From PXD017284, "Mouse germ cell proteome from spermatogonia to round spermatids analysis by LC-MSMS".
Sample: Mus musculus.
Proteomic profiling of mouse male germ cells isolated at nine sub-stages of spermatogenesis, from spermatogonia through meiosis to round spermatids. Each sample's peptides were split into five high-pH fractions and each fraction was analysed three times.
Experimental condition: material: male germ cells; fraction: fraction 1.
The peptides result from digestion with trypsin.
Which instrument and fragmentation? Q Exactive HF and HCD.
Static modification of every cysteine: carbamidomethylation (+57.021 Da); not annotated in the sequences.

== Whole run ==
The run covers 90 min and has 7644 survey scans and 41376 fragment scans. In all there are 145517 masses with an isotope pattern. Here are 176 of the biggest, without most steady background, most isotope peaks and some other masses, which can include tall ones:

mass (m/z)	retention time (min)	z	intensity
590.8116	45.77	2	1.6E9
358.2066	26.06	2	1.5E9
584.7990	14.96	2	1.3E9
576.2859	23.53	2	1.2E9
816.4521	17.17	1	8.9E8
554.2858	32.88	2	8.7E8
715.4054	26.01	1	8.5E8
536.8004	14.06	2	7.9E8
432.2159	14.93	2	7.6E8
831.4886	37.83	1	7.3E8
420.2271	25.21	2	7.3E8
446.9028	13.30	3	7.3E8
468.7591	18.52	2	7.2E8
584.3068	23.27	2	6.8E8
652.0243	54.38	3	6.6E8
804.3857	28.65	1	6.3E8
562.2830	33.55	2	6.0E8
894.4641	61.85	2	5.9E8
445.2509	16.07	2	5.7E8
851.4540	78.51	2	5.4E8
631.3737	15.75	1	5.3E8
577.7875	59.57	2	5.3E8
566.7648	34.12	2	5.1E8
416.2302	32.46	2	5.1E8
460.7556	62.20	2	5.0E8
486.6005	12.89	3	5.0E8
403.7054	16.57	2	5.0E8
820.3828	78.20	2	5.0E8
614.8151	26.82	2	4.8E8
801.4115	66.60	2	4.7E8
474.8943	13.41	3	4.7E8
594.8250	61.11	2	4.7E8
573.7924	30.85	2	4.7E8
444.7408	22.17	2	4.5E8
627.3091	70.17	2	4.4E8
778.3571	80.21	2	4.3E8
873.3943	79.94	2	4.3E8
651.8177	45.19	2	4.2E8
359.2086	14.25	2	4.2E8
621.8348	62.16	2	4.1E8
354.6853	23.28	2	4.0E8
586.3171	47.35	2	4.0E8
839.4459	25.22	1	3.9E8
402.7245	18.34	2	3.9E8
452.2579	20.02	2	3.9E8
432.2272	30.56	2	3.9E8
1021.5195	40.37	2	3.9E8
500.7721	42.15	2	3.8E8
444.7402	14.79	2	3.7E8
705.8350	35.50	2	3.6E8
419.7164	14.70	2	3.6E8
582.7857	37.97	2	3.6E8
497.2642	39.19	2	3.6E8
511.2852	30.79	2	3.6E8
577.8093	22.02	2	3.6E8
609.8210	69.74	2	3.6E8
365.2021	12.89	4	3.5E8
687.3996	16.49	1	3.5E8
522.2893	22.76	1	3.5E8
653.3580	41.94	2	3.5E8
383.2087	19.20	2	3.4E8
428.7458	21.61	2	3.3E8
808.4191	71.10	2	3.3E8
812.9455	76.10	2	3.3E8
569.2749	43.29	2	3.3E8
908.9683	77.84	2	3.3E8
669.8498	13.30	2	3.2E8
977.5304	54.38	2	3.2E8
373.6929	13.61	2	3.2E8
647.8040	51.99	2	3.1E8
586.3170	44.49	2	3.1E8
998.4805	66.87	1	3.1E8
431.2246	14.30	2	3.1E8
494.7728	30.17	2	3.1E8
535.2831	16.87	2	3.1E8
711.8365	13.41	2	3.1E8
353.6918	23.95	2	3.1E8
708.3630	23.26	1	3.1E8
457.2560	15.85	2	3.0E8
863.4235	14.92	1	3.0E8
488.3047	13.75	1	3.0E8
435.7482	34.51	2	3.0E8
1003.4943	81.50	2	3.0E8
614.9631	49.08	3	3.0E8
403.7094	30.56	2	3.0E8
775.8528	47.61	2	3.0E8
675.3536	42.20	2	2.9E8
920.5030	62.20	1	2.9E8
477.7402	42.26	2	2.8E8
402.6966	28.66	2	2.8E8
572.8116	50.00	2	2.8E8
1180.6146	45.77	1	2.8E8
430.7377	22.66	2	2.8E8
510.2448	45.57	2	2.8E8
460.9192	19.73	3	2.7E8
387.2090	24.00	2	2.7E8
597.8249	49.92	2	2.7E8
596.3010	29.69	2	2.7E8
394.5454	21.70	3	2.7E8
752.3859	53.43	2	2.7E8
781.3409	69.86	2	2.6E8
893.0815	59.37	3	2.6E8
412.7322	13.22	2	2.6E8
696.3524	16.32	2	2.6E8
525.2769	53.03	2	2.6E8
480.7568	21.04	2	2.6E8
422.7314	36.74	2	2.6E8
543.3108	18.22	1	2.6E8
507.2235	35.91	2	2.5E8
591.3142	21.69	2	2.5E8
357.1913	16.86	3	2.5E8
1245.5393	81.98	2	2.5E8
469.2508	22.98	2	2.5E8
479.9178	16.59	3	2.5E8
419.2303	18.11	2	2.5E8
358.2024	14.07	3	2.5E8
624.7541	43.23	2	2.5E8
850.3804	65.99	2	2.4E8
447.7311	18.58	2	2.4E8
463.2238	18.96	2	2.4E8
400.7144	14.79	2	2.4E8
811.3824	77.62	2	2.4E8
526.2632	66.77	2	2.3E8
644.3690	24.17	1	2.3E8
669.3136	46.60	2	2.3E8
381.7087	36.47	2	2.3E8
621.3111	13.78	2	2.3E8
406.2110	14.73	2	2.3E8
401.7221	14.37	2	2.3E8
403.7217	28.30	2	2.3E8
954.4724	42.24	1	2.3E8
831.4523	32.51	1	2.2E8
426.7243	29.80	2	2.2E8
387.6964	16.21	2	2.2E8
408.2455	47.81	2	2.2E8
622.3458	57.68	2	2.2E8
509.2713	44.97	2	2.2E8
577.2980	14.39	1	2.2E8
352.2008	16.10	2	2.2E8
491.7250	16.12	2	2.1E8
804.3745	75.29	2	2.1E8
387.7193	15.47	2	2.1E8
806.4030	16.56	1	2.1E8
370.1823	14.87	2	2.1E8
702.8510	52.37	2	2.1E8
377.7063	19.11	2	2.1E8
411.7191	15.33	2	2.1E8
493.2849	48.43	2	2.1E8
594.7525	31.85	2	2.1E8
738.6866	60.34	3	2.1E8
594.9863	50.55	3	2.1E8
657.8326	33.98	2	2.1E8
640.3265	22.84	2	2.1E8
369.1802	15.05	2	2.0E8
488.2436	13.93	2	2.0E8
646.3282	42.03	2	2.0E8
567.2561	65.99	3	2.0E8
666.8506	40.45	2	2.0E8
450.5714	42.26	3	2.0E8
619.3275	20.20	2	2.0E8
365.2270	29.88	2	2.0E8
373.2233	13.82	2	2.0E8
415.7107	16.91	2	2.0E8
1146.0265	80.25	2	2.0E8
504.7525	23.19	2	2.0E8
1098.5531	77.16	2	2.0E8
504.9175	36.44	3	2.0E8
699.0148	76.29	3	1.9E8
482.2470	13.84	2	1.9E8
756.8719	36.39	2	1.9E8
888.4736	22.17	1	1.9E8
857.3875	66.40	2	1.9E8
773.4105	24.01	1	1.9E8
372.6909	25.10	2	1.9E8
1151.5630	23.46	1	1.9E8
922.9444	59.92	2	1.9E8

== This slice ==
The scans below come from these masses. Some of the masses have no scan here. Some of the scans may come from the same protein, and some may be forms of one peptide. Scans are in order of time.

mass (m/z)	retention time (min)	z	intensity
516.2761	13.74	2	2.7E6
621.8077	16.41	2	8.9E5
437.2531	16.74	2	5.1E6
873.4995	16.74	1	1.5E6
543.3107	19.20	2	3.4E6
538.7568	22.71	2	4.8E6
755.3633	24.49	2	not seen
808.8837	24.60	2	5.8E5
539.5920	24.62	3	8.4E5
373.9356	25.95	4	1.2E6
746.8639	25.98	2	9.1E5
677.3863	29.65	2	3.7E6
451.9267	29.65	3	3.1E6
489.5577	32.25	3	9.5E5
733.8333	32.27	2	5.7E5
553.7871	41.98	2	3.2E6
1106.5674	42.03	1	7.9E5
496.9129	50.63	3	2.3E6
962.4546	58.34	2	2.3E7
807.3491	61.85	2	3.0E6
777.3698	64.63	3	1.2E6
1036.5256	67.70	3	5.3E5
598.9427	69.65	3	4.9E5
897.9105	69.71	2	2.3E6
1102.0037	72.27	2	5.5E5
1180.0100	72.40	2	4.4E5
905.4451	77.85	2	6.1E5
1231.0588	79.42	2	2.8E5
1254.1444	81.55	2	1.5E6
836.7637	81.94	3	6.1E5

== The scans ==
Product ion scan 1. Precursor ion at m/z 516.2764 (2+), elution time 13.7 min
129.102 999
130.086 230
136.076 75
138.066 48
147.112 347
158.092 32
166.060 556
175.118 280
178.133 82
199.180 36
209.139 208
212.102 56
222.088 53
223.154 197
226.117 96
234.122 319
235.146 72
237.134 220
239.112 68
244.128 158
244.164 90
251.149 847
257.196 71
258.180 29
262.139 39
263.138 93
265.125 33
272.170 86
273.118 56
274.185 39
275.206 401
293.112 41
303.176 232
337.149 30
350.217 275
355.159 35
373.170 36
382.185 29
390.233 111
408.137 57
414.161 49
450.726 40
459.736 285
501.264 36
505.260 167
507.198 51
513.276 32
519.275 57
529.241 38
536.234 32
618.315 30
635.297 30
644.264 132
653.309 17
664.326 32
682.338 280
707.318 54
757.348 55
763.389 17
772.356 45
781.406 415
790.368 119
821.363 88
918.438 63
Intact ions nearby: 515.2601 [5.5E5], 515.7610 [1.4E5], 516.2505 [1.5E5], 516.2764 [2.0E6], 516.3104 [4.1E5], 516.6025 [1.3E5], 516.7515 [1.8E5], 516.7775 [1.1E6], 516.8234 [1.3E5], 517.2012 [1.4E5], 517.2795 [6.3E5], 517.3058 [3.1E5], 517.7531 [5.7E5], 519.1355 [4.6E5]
Ranked matches:
* IHVYEDKK (0.99)
Peak labels: 129.102 y1-H2O, 251.149 b2, 781.406 y6, 275.206 y2, 147.112 y1, 459.736 y7²⁺, 682.338 y5, 350.217 b3, 130.086 y1-NH3, 237.134 internal HV, 209.139 internal HV-CO, 223.154 a2, 244.128 internal DK, 390.233 y3, 263.138 internal VY, 136.076 imm. Y, 257.196 y2-H2O, 519.275 y4, 408.137 internal YED, 757.348 b6, 293.112 internal YE, 450.726 y7-H2O²⁺, 529.241 internal HVYE, 373.170 internal EDK, 501.264 y4-H2O, 355.159 internal EDK-H2O, 664.326 y5-H2O, 536.234 internal YEDK, 513.276 b4, 258.180 y2-NH3, 763.389 y6-H2O

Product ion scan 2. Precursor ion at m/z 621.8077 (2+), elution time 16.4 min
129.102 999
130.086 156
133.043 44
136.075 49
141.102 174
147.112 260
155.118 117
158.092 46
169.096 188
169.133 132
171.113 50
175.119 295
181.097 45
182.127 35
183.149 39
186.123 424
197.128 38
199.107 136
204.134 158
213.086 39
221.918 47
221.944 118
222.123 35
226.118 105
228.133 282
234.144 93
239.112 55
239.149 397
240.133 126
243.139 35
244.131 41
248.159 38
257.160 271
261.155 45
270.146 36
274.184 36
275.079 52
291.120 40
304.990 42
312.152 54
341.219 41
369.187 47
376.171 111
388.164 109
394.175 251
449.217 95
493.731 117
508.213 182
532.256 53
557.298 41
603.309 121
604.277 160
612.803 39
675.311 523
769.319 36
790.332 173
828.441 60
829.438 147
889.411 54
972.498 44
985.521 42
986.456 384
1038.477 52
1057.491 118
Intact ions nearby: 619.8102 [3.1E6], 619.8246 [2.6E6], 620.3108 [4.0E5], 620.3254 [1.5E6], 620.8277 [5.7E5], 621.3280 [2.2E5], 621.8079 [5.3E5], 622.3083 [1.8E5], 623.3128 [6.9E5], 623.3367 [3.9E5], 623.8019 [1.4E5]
Ranked matches:
* GKAPVDPECAAK (0.99)
Peak labels: 129.102 y1-H2O, 675.311 y6, 186.123 b2, 239.149 b3-H2O, 986.456 y9, 257.160 b3, 147.112 y1, 169.096 b2-NH3, 790.332 y7, 130.086 y1-NH3, 240.133 b3-NH3, 1057.491 y10, 493.731 y9²⁺, 449.217 y4, 312.152 internal PVD, 889.411 y8, 133.043 imm. C(cam), 612.803 prec-H2O²⁺

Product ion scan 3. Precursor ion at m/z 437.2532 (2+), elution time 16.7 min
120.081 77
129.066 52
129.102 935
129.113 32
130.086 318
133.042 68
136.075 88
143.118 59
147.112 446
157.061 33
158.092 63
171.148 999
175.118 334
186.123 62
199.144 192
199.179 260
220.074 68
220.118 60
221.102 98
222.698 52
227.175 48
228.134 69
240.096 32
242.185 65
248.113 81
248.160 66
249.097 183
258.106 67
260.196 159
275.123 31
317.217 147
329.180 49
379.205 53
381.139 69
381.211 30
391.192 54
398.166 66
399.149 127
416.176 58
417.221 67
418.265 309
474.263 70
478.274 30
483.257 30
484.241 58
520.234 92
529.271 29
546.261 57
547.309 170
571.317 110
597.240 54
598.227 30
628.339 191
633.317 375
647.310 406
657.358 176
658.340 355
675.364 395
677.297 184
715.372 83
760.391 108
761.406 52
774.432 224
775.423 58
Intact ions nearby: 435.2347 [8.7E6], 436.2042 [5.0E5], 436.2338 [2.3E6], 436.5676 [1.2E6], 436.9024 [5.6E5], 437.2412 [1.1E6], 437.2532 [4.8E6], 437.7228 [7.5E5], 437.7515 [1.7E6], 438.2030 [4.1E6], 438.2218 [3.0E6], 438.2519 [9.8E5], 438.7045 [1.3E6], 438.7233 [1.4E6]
Ranked matches:
* VVQETGIK (0.99)
Peak labels: 171.148 a2, 129.102 y1-H2O, 147.112 y1, 675.364 y6, 658.340 y6-NH3, 130.086 y1-NH3, 418.265 y4, 774.432 y7, 199.144 b2, 657.358 y6-H2O, 547.309 y5, 260.196 y2, 317.217 y3, 228.134 internal VQ, 258.106 internal QE, 242.185 y2-H2O, 416.176 internal QETG, 379.205 y7-NH3²⁺, 329.180 y6-H2O²⁺, 240.096 internal QE-H2O
Probably co-isolated: CSGPGLER, 2+, precursor 438.20. Ions: 175.118 y1, 474.263 y4, 571.317 y5, 628.339 y6, 715.372 y7

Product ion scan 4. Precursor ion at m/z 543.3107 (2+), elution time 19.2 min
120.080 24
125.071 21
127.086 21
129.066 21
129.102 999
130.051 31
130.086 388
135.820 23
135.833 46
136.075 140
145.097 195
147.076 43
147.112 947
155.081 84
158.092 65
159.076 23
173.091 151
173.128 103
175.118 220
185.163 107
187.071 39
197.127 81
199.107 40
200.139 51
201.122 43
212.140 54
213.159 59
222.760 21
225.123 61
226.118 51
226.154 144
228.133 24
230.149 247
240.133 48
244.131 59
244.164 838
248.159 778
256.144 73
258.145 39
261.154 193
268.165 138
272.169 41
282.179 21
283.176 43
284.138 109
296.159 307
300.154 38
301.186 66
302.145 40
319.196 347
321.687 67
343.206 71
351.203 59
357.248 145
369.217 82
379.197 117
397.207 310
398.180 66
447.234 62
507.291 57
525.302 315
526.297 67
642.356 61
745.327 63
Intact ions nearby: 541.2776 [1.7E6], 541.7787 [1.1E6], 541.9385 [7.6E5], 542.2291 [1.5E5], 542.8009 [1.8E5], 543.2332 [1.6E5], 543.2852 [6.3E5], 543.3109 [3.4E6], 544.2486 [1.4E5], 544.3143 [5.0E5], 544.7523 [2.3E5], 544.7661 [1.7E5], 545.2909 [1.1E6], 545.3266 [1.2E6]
Ranked matches:
* EGIPKTEAIK (0.60)
* something else (0.40)
Peak labels: 129.102 y1-H2O, 147.112 y1, 130.086 y1-NH3, 525.302 b5, 397.207 b4, 268.165 internal GIP, 379.197 b4-H2O, 507.291 b5-H2O, 187.071 b2, 300.154 b3, 159.076 a2

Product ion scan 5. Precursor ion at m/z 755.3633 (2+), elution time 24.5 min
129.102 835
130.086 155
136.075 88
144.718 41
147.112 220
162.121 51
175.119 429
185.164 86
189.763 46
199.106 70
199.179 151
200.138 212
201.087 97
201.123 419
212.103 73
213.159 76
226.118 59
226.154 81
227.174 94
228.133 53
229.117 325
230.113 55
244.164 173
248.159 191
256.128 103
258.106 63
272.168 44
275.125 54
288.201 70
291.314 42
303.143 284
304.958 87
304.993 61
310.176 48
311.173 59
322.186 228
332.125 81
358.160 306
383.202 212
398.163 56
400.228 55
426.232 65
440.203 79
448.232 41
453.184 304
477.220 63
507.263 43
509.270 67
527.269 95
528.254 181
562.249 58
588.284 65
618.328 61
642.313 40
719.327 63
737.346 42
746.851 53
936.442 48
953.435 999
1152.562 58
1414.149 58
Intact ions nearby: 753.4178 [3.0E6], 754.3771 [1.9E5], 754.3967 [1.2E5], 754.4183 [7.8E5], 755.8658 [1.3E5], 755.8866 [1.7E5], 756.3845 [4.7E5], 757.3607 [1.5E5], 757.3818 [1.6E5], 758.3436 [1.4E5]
Ranked matches:
* DLEAKPHMHEFR (0.99)
Peak labels: 953.435 y7, 175.119 y1, 201.123 a2, 229.117 b2, 358.160 b3, 322.186 y2, 588.284 y4, 426.232 internal EAKP, 477.220 y7²⁺, 719.327 y5, 1152.562 y9, 746.851 prec-NH3²⁺

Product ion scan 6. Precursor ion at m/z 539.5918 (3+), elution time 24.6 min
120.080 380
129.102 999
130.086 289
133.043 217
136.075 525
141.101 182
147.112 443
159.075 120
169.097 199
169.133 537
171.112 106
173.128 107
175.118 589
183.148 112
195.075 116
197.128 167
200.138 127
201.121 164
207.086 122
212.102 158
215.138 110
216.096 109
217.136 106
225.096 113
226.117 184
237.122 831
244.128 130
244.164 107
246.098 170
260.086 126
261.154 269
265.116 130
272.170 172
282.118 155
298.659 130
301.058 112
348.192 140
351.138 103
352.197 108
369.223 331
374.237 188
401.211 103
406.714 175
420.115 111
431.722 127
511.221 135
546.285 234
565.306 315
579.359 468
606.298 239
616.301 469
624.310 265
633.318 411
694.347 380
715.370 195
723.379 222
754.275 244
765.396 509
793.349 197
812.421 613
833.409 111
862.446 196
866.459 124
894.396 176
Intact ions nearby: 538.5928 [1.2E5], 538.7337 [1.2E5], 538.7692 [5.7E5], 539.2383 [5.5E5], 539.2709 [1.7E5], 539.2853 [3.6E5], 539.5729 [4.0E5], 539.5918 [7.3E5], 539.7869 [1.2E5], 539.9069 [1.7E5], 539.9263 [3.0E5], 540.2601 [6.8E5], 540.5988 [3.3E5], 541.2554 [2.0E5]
Ranked matches:
* TGQHSLVTCSGDLNK (0.99)
Peak labels: 129.102 y1-H2O, 147.112 y1, 633.318 y6, 130.086 y1-NH3, 261.154 y2, 624.310 b6, 606.298 b6-H2O, 546.285 y5, 723.379 b7, 133.043 imm. C(cam), 793.349 y7, 374.237 y3, 894.396 y8, 511.221 b5, 244.128 y2-NH3, 260.086 internal SGD, 159.075 b2, 420.115 internal CSGD
Probably co-isolated: TYPVNTPER, 2+, precursor 538.77. Ions: 175.118 y1, 265.116 b2, 401.211 y3, 616.301 y5, 715.370 y6, 812.421 y7

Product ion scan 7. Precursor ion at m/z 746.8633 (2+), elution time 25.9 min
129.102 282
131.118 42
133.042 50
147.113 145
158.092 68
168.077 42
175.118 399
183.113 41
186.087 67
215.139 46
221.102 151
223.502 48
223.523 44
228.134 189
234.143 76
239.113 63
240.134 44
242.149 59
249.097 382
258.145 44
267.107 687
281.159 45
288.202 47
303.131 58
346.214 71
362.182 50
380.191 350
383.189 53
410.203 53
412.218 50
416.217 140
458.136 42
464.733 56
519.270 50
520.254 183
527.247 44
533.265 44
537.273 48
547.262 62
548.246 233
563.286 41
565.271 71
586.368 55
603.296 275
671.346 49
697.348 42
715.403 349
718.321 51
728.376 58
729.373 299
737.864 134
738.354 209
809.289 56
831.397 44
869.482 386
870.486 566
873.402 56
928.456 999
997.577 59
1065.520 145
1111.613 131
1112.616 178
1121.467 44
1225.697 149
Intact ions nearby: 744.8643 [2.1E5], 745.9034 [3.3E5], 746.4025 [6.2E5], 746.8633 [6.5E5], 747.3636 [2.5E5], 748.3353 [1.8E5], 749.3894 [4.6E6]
Ranked matches:
* QGLEHPLDQHYR (0.99)
Peak labels: 928.456 y7, 175.118 y1, 380.191 internal LEH, 603.296 y4, 548.246 b5-NH3, 738.354 prec-NH3²⁺, 1065.520 y8, 737.864 prec-H2O²⁺, 565.271 b5, 158.092 a2, 186.087 b2, 547.262 b5-H2O, 873.402 b8-NH3, 464.733 y7²⁺, 410.203 b4-H2O, 718.321 y5, 362.182 internal LEH-H2O, 537.273 a5, 281.159 b3-H2O, 533.265 y8²⁺, 831.397 y6, 168.077 b2-H2O

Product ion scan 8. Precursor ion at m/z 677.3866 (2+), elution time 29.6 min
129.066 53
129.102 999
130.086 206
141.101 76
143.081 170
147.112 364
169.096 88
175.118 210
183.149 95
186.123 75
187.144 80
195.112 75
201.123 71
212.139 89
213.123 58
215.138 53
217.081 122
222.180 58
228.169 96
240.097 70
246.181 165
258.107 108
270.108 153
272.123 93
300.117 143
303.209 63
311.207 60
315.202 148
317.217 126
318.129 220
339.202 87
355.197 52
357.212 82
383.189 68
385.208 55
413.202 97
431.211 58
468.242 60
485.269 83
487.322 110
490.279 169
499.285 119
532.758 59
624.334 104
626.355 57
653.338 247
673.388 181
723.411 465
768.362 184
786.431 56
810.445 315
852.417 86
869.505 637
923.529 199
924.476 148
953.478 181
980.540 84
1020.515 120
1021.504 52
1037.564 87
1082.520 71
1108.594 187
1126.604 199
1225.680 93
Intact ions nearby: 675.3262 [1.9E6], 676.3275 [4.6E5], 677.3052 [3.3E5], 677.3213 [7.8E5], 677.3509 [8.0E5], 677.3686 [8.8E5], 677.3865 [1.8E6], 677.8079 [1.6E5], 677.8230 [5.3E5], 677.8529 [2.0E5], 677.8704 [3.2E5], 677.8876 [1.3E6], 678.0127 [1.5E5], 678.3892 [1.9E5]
Ranked matches:
* KVEQPVGEGLAVK (0.99)
Peak labels: 129.102 y1-H2O, 869.505 y9, 147.112 y1, 130.086 y1-NH3, 1126.604 y11, 1108.594 b11, 673.388 y7, 490.279 y10-H2O²⁺, 246.181 y2, 924.476 b9, 317.217 y3, 499.285 y10²⁺, 487.322 y5, 228.169 b2, 1225.680 y12, 339.202 b3-H2O, 1037.564 b10, 980.540 y10-NH3, 485.269 b4, 357.212 b3, 383.189 internal PVGE, 468.242 b4-NH3
Probably co-isolated: SETILSPPPEKR, 2+, precursor 677.37. Ions: 175.118 y1, 217.081 b2, 318.129 b3, 431.211 b4, 626.355 y5, 723.411 y6, 810.445 y7, 923.529 y8

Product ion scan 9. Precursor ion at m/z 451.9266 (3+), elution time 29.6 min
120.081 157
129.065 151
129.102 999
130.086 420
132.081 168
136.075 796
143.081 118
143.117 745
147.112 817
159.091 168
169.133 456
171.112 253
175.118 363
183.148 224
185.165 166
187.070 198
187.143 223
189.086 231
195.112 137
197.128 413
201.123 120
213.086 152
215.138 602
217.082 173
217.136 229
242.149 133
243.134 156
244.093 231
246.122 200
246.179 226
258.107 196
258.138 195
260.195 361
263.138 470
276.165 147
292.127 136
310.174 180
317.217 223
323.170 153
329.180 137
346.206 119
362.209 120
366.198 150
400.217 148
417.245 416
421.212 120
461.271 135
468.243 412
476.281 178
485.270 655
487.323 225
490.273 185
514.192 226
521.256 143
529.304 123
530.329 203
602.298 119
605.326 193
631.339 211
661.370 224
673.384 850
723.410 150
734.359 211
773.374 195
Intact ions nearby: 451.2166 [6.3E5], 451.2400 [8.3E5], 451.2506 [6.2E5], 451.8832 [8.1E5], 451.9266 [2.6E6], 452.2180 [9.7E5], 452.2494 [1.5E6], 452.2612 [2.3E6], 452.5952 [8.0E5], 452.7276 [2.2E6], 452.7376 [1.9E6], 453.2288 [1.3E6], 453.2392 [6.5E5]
Same neutral mass as scan 8, at another charge and at about the same time. Recurring here: that scan's b4, y1, y2, y3, y5 and y7.
Ranked matches:
* KVEQPVGEGLAVK (0.99)
Peak labels: 129.102 y1-H2O, 673.384 y7, 147.112 y1, 485.270 b4, 130.086 y1-NH3, 468.243 b4-NH3, 244.093 internal GEG, 246.179 y2, 487.323 y5, 317.217 y3, 242.149 internal GLA

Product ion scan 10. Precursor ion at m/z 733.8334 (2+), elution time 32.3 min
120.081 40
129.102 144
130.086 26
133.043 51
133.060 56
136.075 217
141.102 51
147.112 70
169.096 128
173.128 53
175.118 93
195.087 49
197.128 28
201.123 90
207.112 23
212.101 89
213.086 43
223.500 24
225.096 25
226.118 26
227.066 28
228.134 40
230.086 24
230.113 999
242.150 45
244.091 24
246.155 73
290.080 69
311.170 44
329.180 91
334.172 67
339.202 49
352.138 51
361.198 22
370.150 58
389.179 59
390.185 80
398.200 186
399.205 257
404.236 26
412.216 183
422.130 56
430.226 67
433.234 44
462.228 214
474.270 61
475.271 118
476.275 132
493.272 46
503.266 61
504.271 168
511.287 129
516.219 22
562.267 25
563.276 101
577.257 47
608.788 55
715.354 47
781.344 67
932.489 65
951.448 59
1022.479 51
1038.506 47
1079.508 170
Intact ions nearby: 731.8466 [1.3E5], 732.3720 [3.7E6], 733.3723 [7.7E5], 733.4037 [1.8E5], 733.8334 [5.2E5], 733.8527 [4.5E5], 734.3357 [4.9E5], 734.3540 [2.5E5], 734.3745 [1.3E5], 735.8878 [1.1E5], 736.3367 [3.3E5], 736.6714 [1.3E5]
Ranked matches:
* YSHGAGLGFN[+0.9840]SEAR (0.99)
Peak labels: 136.075 imm. Y, 462.228 y4, 1079.508 y11, 175.118 y1, 246.155 y2, 781.344 y7, 951.448 y9, 370.150 b3-H2O, 608.788 y12²⁺, 1022.479 y10, 577.257 y5, 242.150 internal AGL, 228.134 internal GLG, 120.081 imm. F, 516.219 b5

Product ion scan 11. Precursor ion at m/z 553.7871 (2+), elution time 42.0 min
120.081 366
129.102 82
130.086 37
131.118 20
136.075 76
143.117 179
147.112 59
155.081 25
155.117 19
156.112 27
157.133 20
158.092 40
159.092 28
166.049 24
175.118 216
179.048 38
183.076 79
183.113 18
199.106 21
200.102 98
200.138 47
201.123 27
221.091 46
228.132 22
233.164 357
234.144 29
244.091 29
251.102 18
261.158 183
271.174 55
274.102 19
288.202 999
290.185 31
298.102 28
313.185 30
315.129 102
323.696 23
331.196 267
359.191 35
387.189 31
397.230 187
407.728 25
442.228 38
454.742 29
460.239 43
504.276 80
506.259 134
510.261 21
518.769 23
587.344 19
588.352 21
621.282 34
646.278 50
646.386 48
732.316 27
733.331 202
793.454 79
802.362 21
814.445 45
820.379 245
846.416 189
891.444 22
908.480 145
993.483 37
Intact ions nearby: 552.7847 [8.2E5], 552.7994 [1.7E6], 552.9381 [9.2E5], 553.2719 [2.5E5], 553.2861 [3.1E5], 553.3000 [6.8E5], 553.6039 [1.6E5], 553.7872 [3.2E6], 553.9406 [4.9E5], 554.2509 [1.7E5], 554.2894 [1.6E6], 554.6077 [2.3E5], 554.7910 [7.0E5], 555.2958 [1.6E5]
Ranked matches:
* LFLSGEEPSK (0.99)
Peak labels: 120.081 imm. F, 233.164 a2, 331.196 y3, 733.331 y7, 846.416 y8, 261.158 b2, 129.102 y1-H2O, 147.112 y1, 460.239 y4, 442.228 y4-H2O, 993.483 y9, 130.086 y1-NH3, 313.185 y3-H2O, 234.144 y2, 274.102 internal SGE

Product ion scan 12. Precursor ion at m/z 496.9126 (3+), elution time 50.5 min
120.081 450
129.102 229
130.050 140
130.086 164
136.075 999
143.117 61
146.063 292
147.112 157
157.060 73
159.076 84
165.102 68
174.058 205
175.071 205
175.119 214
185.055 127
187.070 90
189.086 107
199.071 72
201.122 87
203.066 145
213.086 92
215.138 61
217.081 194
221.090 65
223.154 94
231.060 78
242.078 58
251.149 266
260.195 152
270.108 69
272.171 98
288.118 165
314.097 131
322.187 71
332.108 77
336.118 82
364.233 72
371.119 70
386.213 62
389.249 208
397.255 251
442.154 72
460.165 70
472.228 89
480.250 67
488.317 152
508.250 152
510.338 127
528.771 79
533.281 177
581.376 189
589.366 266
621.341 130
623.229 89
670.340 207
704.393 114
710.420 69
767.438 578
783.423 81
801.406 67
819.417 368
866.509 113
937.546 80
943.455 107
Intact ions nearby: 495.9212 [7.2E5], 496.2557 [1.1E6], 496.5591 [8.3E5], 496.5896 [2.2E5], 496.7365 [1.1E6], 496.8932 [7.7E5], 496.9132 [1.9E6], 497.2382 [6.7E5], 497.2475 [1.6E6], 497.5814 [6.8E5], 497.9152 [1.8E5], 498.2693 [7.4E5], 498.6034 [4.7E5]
Ranked matches:
* YGDSEAVGEALHLK (0.99)
Peak labels: 136.075 imm. Y, 767.438 y7, 397.255 y3, 129.102 y1-H2O, 581.376 y5, 288.118 internal SEA, 130.086 y1-NH3, 147.112 y1, 260.195 y2, 314.097 internal DSE-H2O, 510.338 y4, 866.509 y8, 623.229 b6, 336.118 b3, 937.546 y9, 332.108 internal DSE, 364.233 internal LHL, 322.187 internal ALH, 710.420 y6, 270.108 internal SEA-H2O, 221.090 b2

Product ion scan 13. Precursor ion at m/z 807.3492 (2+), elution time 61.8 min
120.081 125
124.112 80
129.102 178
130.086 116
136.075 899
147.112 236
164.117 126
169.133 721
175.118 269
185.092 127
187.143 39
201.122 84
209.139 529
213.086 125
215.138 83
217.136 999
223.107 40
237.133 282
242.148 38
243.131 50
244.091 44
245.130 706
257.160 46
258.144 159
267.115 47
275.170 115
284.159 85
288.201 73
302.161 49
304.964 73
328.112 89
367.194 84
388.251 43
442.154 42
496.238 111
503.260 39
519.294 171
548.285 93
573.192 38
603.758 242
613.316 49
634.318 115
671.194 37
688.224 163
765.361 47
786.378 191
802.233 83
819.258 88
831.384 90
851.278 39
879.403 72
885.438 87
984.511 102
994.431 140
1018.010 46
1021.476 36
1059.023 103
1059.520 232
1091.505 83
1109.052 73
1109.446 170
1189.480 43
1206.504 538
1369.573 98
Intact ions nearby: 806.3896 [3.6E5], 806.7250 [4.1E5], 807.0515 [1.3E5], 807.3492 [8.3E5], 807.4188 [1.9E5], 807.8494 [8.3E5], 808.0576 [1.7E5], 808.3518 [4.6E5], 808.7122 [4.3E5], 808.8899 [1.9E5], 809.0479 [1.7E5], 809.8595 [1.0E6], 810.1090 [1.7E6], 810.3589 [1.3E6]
Ranked matches:
* LMYPDDNMDMLQK (0.99)
Peak labels: 217.136 a2, 136.075 imm. Y, 245.130 b2, 1206.504 y10, 603.758 y10²⁺, 147.112 y1, 129.102 y1-H2O, 519.294 y4, 1109.446 y9, 688.224 internal PDDNMD, 258.144 y2-NH3, 994.431 y8, 185.092 internal PD-CO, 213.086 internal PD, 130.086 y1-NH3, 634.318 y5, 275.170 y2, 1369.573 y11, 328.112 internal PDD, 879.403 y7, 765.361 y6, 257.160 y2-H2O, 388.251 y3, 1189.480 y10-NH3, 442.154 internal PDDN, 242.148 internal LQ, 573.192 internal PDDNM

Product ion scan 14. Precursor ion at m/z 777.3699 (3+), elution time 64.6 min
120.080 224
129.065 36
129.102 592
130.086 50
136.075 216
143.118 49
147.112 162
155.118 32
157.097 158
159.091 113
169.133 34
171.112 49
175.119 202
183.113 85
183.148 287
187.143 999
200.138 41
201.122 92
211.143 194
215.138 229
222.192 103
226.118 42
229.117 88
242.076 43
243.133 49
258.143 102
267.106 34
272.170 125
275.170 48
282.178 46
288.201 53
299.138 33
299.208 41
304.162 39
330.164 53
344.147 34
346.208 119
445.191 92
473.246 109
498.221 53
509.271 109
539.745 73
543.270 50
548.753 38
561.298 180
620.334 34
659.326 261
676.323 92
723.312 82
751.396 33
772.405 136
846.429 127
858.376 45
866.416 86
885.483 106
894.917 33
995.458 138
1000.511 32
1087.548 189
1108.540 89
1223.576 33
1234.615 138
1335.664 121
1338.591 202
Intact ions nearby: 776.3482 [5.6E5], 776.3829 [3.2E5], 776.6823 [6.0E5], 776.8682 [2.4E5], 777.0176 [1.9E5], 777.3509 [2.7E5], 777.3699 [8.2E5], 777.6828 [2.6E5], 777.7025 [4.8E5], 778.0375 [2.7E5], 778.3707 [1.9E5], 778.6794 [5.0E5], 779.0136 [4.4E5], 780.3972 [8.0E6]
Ranked matches:
* KAVEN[+0.9840]GEEHTFSDLIWSNPR (0.95)
Peak labels: 659.326 y5, 120.080 imm. F, 175.119 y1, 1087.548 y9, 995.458 b9, 1234.615 y10, 772.405 y6, 272.170 y2, 1335.664 y11, 159.091 imm. W, 473.246 y4, 885.483 y7, 183.113 b2-NH3, 723.312 b13²⁺, 539.745 b10-H2O²⁺, 330.164 y5²⁺, 498.221 b9²⁺, 543.270 b5, 282.178 b3-NH3, 858.376 b8, 200.138 b2, 299.208 b3, 548.753 b10²⁺, 344.147 internal VEN[+0.9840], 1000.511 y8

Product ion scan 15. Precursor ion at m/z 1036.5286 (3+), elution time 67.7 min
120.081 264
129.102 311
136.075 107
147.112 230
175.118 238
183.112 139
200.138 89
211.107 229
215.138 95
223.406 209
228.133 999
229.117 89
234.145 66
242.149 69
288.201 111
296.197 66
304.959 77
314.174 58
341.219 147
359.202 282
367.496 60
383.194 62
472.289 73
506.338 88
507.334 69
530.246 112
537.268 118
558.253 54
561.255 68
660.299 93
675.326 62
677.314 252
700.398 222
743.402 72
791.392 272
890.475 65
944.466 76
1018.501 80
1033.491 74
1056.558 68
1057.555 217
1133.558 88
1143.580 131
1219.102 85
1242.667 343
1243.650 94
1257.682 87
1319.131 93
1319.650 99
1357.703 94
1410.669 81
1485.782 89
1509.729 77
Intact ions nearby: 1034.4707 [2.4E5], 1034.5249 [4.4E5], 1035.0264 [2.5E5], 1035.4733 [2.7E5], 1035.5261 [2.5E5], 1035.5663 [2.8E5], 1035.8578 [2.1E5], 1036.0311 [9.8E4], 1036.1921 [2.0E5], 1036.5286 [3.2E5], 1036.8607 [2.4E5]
Ranked matches:
* LNLQSLGDSLHETPDKN[+0.9840]GKLEDEVLPSR isolated at M+2 (0.90)
Peak labels: 228.133 b2, 1242.667 y11, 359.202 y3, 175.118 y1, 211.107 b2-NH3, 700.398 y6, 1057.555 y9, 341.219 b3, 1357.703 y12, 1319.131 y24²⁺, 1485.782 y13, 229.117 internal EV, 200.138 a2, 1219.102 y22²⁺, 944.466 y8, 472.289 y4, 743.402 y13²⁺, 242.149 internal LQ

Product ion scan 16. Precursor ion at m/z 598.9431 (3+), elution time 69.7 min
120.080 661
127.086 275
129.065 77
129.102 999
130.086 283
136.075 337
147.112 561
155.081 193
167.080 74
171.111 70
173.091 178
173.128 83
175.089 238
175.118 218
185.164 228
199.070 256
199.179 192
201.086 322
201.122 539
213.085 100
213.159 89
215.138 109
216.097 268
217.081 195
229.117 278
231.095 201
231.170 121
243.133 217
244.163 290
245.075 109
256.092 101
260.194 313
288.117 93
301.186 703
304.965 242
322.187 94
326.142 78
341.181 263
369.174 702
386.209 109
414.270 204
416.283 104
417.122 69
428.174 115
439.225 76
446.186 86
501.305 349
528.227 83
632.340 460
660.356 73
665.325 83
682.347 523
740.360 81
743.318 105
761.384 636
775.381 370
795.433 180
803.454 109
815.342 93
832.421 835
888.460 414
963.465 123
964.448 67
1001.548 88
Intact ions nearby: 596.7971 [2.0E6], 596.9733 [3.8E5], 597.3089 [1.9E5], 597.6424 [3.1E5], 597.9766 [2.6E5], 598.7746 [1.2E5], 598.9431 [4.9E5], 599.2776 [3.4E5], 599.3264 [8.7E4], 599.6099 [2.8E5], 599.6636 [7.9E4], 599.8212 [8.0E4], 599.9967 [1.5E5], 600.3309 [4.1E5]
Ranked matches:
* TNTEVSEAMAEMSLGPK (0.99)
Peak labels: 129.102 y1-H2O, 832.421 y8, 301.186 y3, 761.384 y7, 147.112 y1, 632.340 y6, 501.305 y5, 244.163 y2, 130.086 y1-NH3, 216.097 b2, 199.070 b2-NH3, 414.270 y4, 963.465 y9, 428.174 b4-H2O, 743.318 b7-H2O, 288.117 internal SEA, 815.342 b8-NH3, 446.186 b4, 528.227 b5-NH3

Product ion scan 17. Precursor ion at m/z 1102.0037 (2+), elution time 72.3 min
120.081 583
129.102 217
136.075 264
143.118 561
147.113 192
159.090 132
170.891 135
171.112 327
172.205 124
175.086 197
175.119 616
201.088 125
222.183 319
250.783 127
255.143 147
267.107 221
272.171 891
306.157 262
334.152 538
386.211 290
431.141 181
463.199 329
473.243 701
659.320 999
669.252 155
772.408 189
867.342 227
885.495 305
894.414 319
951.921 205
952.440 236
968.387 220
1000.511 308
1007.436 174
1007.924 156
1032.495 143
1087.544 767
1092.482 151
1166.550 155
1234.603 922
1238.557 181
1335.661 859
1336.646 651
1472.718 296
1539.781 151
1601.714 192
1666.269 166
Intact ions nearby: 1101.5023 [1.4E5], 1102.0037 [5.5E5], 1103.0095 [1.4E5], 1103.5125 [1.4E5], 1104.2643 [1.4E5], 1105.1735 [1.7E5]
Ranked matches:
* AVEN[+0.9840]GEEHTFSDLIWSNPR isolated at M+1 (0.90)
Peak labels: 659.320 y5, 1234.603 y10, 272.171 y2, 1335.661 y11, 1087.544 y9, 473.243 y4, 175.119 y1, 120.081 imm. F, 143.118 a2, 171.112 b2, 894.414 y15²⁺, 1000.511 y8, 885.495 y7, 1472.718 y12, 386.211 y3, 867.342 b8, 267.107 internal EH, 968.387 b9, 951.921 y16²⁺, 772.408 y6, 431.141 internal EN[+0.9840]GE, 1007.436 y17-H2O²⁺, 255.143 y2-NH3, 159.090 imm. W

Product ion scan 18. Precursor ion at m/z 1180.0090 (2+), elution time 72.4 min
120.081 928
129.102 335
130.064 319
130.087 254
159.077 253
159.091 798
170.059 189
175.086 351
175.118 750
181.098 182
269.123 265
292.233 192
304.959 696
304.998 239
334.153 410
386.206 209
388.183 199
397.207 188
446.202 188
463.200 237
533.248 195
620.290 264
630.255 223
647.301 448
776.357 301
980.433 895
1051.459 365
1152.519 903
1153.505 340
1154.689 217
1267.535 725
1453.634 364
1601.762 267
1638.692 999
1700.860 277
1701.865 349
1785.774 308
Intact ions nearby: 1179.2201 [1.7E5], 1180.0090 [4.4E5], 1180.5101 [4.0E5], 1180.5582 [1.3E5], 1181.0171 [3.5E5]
Ranked matches:
* WTGTQFGQWDTAGFENEEQK (0.99)
Peak labels: 1638.692 y14, 120.081 imm. F, 1152.519 y10, 980.433 y8, 159.091 imm. W, 1267.535 y11, 647.301 y5, 1051.459 y9, 1453.634 y12, 129.102 y1-H2O, 1785.774 y15, 776.357 y6, 130.087 y1-NH3, 159.077 internal TG, 386.206 y3-H2O, 388.183 internal TGTQ, 533.248 y4, 446.202 b4

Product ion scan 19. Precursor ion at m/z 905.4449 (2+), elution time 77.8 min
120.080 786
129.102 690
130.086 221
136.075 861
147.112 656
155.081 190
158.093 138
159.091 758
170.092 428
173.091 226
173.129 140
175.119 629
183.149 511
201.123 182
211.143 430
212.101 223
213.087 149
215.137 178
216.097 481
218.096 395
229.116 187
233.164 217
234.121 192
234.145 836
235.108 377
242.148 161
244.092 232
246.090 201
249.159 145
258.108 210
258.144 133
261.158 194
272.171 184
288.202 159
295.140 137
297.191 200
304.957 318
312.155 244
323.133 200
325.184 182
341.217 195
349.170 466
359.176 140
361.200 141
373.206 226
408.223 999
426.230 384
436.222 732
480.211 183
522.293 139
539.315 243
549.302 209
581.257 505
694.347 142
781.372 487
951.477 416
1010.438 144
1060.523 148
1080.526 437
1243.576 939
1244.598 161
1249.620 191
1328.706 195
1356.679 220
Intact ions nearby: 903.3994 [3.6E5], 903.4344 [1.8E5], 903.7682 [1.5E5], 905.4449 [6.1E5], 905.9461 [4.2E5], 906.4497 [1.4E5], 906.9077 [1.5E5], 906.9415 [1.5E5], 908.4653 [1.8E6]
Ranked matches:
* EGGPLLYEGISLTMN[+0.9840]SK (0.99)
Peak labels: 1243.576 y11, 136.075 imm. Y, 234.145 y2, 436.222 b5-H2O, 129.102 y1-H2O, 147.112 y1, 581.257 y5, 781.372 y7, 216.097 a3, 349.170 y3, 1080.526 y10, 951.477 y9, 244.092 b3, 212.101 internal GGP, 130.086 y1-NH3, 1356.679 y12, 549.302 b6-H2O, 323.133 b4-H2O, 480.211 y4, 325.184 internal GGPL, 694.347 y6, 258.144 internal GIS

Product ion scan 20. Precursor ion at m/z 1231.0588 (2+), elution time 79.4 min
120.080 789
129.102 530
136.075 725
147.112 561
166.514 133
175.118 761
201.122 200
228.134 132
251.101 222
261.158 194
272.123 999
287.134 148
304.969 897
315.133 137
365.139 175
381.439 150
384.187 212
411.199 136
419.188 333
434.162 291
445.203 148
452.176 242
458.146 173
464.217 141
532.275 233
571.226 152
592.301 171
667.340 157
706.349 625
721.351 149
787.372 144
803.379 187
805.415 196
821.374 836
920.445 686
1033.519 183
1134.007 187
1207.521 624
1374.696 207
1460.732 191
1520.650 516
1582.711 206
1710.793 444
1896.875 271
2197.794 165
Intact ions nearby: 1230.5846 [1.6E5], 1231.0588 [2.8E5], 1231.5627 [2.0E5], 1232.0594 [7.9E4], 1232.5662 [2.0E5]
Ranked matches:
* YSNSISVGAFLDGDDDSSLEEIK (0.90)
Peak labels: 120.080 imm. F, 136.075 imm. Y, 920.445 y8, 1207.521 y11, 147.112 y1, 129.102 y1-H2O, 1710.793 y16, 434.162 b4-H2O, 1896.875 y18, 452.176 b4, 251.101 b2, 1582.711 y14, 805.415 y7, 365.139 b3, 228.134 internal VGA

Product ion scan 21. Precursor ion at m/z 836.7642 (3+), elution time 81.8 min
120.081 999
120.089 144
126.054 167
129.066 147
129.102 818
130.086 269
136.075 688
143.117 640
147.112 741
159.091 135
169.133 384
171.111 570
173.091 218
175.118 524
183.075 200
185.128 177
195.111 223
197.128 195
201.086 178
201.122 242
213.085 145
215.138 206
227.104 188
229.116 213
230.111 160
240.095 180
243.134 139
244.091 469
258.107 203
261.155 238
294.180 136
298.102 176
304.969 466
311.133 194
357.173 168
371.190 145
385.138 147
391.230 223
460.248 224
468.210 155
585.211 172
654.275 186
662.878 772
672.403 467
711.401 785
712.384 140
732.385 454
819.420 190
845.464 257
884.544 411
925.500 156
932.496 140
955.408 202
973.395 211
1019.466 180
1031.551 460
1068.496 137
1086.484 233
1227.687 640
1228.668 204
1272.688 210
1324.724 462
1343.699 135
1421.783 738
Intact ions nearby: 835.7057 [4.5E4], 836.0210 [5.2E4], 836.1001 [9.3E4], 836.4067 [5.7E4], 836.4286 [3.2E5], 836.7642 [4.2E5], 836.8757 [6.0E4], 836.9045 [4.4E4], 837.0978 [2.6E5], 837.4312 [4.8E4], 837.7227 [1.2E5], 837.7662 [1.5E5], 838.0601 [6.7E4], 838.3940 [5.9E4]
Ranked matches:
* GLEATN[+0.9840]GEEALPPPVSVLTQELNK isolated at M+1 (0.90)
Peak labels: 129.102 y1-H2O, 711.401 y13²⁺, 662.878 y12²⁺, 147.112 y1, 1421.783 y13, 143.117 a2, 1227.687 y11, 171.111 b2, 1324.724 y12, 1031.551 y9, 732.385 y6, 130.086 y1-NH3, 845.464 y7, 261.155 y2, 1086.484 b11, 391.230 internal PPPV, 973.395 b10, 955.408 b10-H2O, 357.173 internal ELN, 371.190 b4, 932.496 y17²⁺, 243.134 y4-H2O²⁺, 1068.496 b11-H2O, 294.180 internal PPV

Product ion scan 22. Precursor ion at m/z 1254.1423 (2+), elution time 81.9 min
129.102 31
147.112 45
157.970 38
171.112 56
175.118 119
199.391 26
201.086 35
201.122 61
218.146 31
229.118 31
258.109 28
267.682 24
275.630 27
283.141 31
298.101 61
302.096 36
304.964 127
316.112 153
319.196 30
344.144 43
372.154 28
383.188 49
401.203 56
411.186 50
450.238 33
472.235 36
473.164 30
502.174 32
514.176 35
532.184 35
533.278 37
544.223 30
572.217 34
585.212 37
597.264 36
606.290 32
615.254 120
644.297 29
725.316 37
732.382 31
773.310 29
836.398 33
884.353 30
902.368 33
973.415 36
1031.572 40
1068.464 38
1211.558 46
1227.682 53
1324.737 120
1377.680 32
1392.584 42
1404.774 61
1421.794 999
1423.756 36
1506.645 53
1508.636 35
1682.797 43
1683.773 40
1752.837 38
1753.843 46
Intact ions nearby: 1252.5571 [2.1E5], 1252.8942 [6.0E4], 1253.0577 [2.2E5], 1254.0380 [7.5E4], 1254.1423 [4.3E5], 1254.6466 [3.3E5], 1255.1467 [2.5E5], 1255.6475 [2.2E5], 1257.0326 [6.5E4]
Ranked matches:
* GLEATN[+0.9840]GEEALPPPVSVLTQELNK (0.90)
Peak labels: 1421.794 y13, 316.112 internal GEE, 1324.737 y12, 1404.774 y13-NH3, 298.101 internal GEE-H2O, 171.112 b2, 1227.682 y11, 147.112 y1, 1031.572 y9, 1068.464 b11-H2O, 302.096 internal N[+0.9840]GE, 973.415 b10, 472.235 b5, 201.086 internal EA, 902.368 b9, 1377.680 b14, 129.102 y1-H2O, 732.382 y6, 884.353 b9-H2O, 644.297 b7, 258.109 internal QE

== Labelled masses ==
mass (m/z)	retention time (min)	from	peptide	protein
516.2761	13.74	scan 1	IHVYEDKK	Ankle2
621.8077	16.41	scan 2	GKAPVDPECAAK	Parp2
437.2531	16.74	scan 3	VVQETGIK	Ints6
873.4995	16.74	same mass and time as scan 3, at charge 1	VVQETGIK	Ints6
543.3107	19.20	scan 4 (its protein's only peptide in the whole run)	EGIPKTEAIK (uncertain)	Me3, if the peptide is right (rests on one peptide)
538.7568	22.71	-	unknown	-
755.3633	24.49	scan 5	DLEAKPHMHEFR	P3h1
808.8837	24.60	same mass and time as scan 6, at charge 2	TGQHSLVTCSGDLNK	Parp2
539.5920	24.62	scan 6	TGQHSLVTCSGDLNK	Parp2
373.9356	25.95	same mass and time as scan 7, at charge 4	QGLEHPLDQHYR	Parp2
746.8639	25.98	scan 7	QGLEHPLDQHYR	Parp2
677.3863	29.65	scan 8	KVEQPVGEGLAVK	Knop1
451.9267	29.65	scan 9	KVEQPVGEGLAVK	Knop1
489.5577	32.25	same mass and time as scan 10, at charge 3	YSHGAGLGFN[+0.9840]SEAR	Knop1
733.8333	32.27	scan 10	YSHGAGLGFN[+0.9840]SEAR	Knop1
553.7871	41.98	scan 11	LFLSGEEPSK	Ankle2
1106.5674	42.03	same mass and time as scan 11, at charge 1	LFLSGEEPSK	Ankle2
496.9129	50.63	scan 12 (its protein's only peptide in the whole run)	YGDSEAVGEALHLK	Sugp2 (rests on one peptide)
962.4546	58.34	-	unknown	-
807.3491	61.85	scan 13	LMYPDDNMDMLQK	Ankle2
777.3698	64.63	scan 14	KAVEN[+0.9840]GEEHTFSDLIWSNPR	Ankle2
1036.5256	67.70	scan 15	LNLQSLGDSLHETPDKN[+0.9840]GKLEDEVLPSR isolated at M+2	Ankle2
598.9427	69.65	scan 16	TNTEVSEAMAEMSLGPK	Ankle2
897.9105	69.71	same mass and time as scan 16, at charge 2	TNTEVSEAMAEMSLGPK	Ankle2
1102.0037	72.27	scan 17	AVEN[+0.9840]GEEHTFSDLIWSNPR isolated at M+1	Ankle2
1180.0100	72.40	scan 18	WTGTQFGQWDTAGFENEEQK	Knop1
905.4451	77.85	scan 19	EGGPLLYEGISLTMN[+0.9840]SK	P3h1
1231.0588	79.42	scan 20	YSNSISVGAFLDGDDDSSLEEIK	Ankle2
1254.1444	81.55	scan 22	GLEATN[+0.9840]GEEALPPPVSVLTQELNK	Ankle2
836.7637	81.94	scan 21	GLEATN[+0.9840]GEEALPPPVSVLTQELNK isolated at M+1	Ankle2

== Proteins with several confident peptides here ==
- Scans 1, 11, 13, 14, 15, 16, 17, 20, 21 and 22: 9 peptides of Ankyrin repeat and LEM domain-containing protein 2 (Ankle2, Q6P1H6). These scans cover residues 223-230, 323-342, 390-402, 643-665, 727-778, 803-819 and 844-853 of its 964 residues.
- Scans 2, 6 and 7: 3 peptides of Poly [ADP-ribose] polymerase 2 (Parp2, O88554). These scans cover residues 70-81, 137-151 and 328-339 of its 559 residues.
- Scans 5 and 19: 2 peptides of Prolyl 3-hydroxylase 1 (P3h1, Q3V1T4). These scans cover residues 202-213 and 451-467 of its 739 residues.
- Scans 8, 9, 10 and 18: 3 peptides of Lysine-rich nucleolar protein 1 (Knop1, Q9Z2Q2). These scans cover residues 275-287, 374-393 and 448-461 of its 478 residues.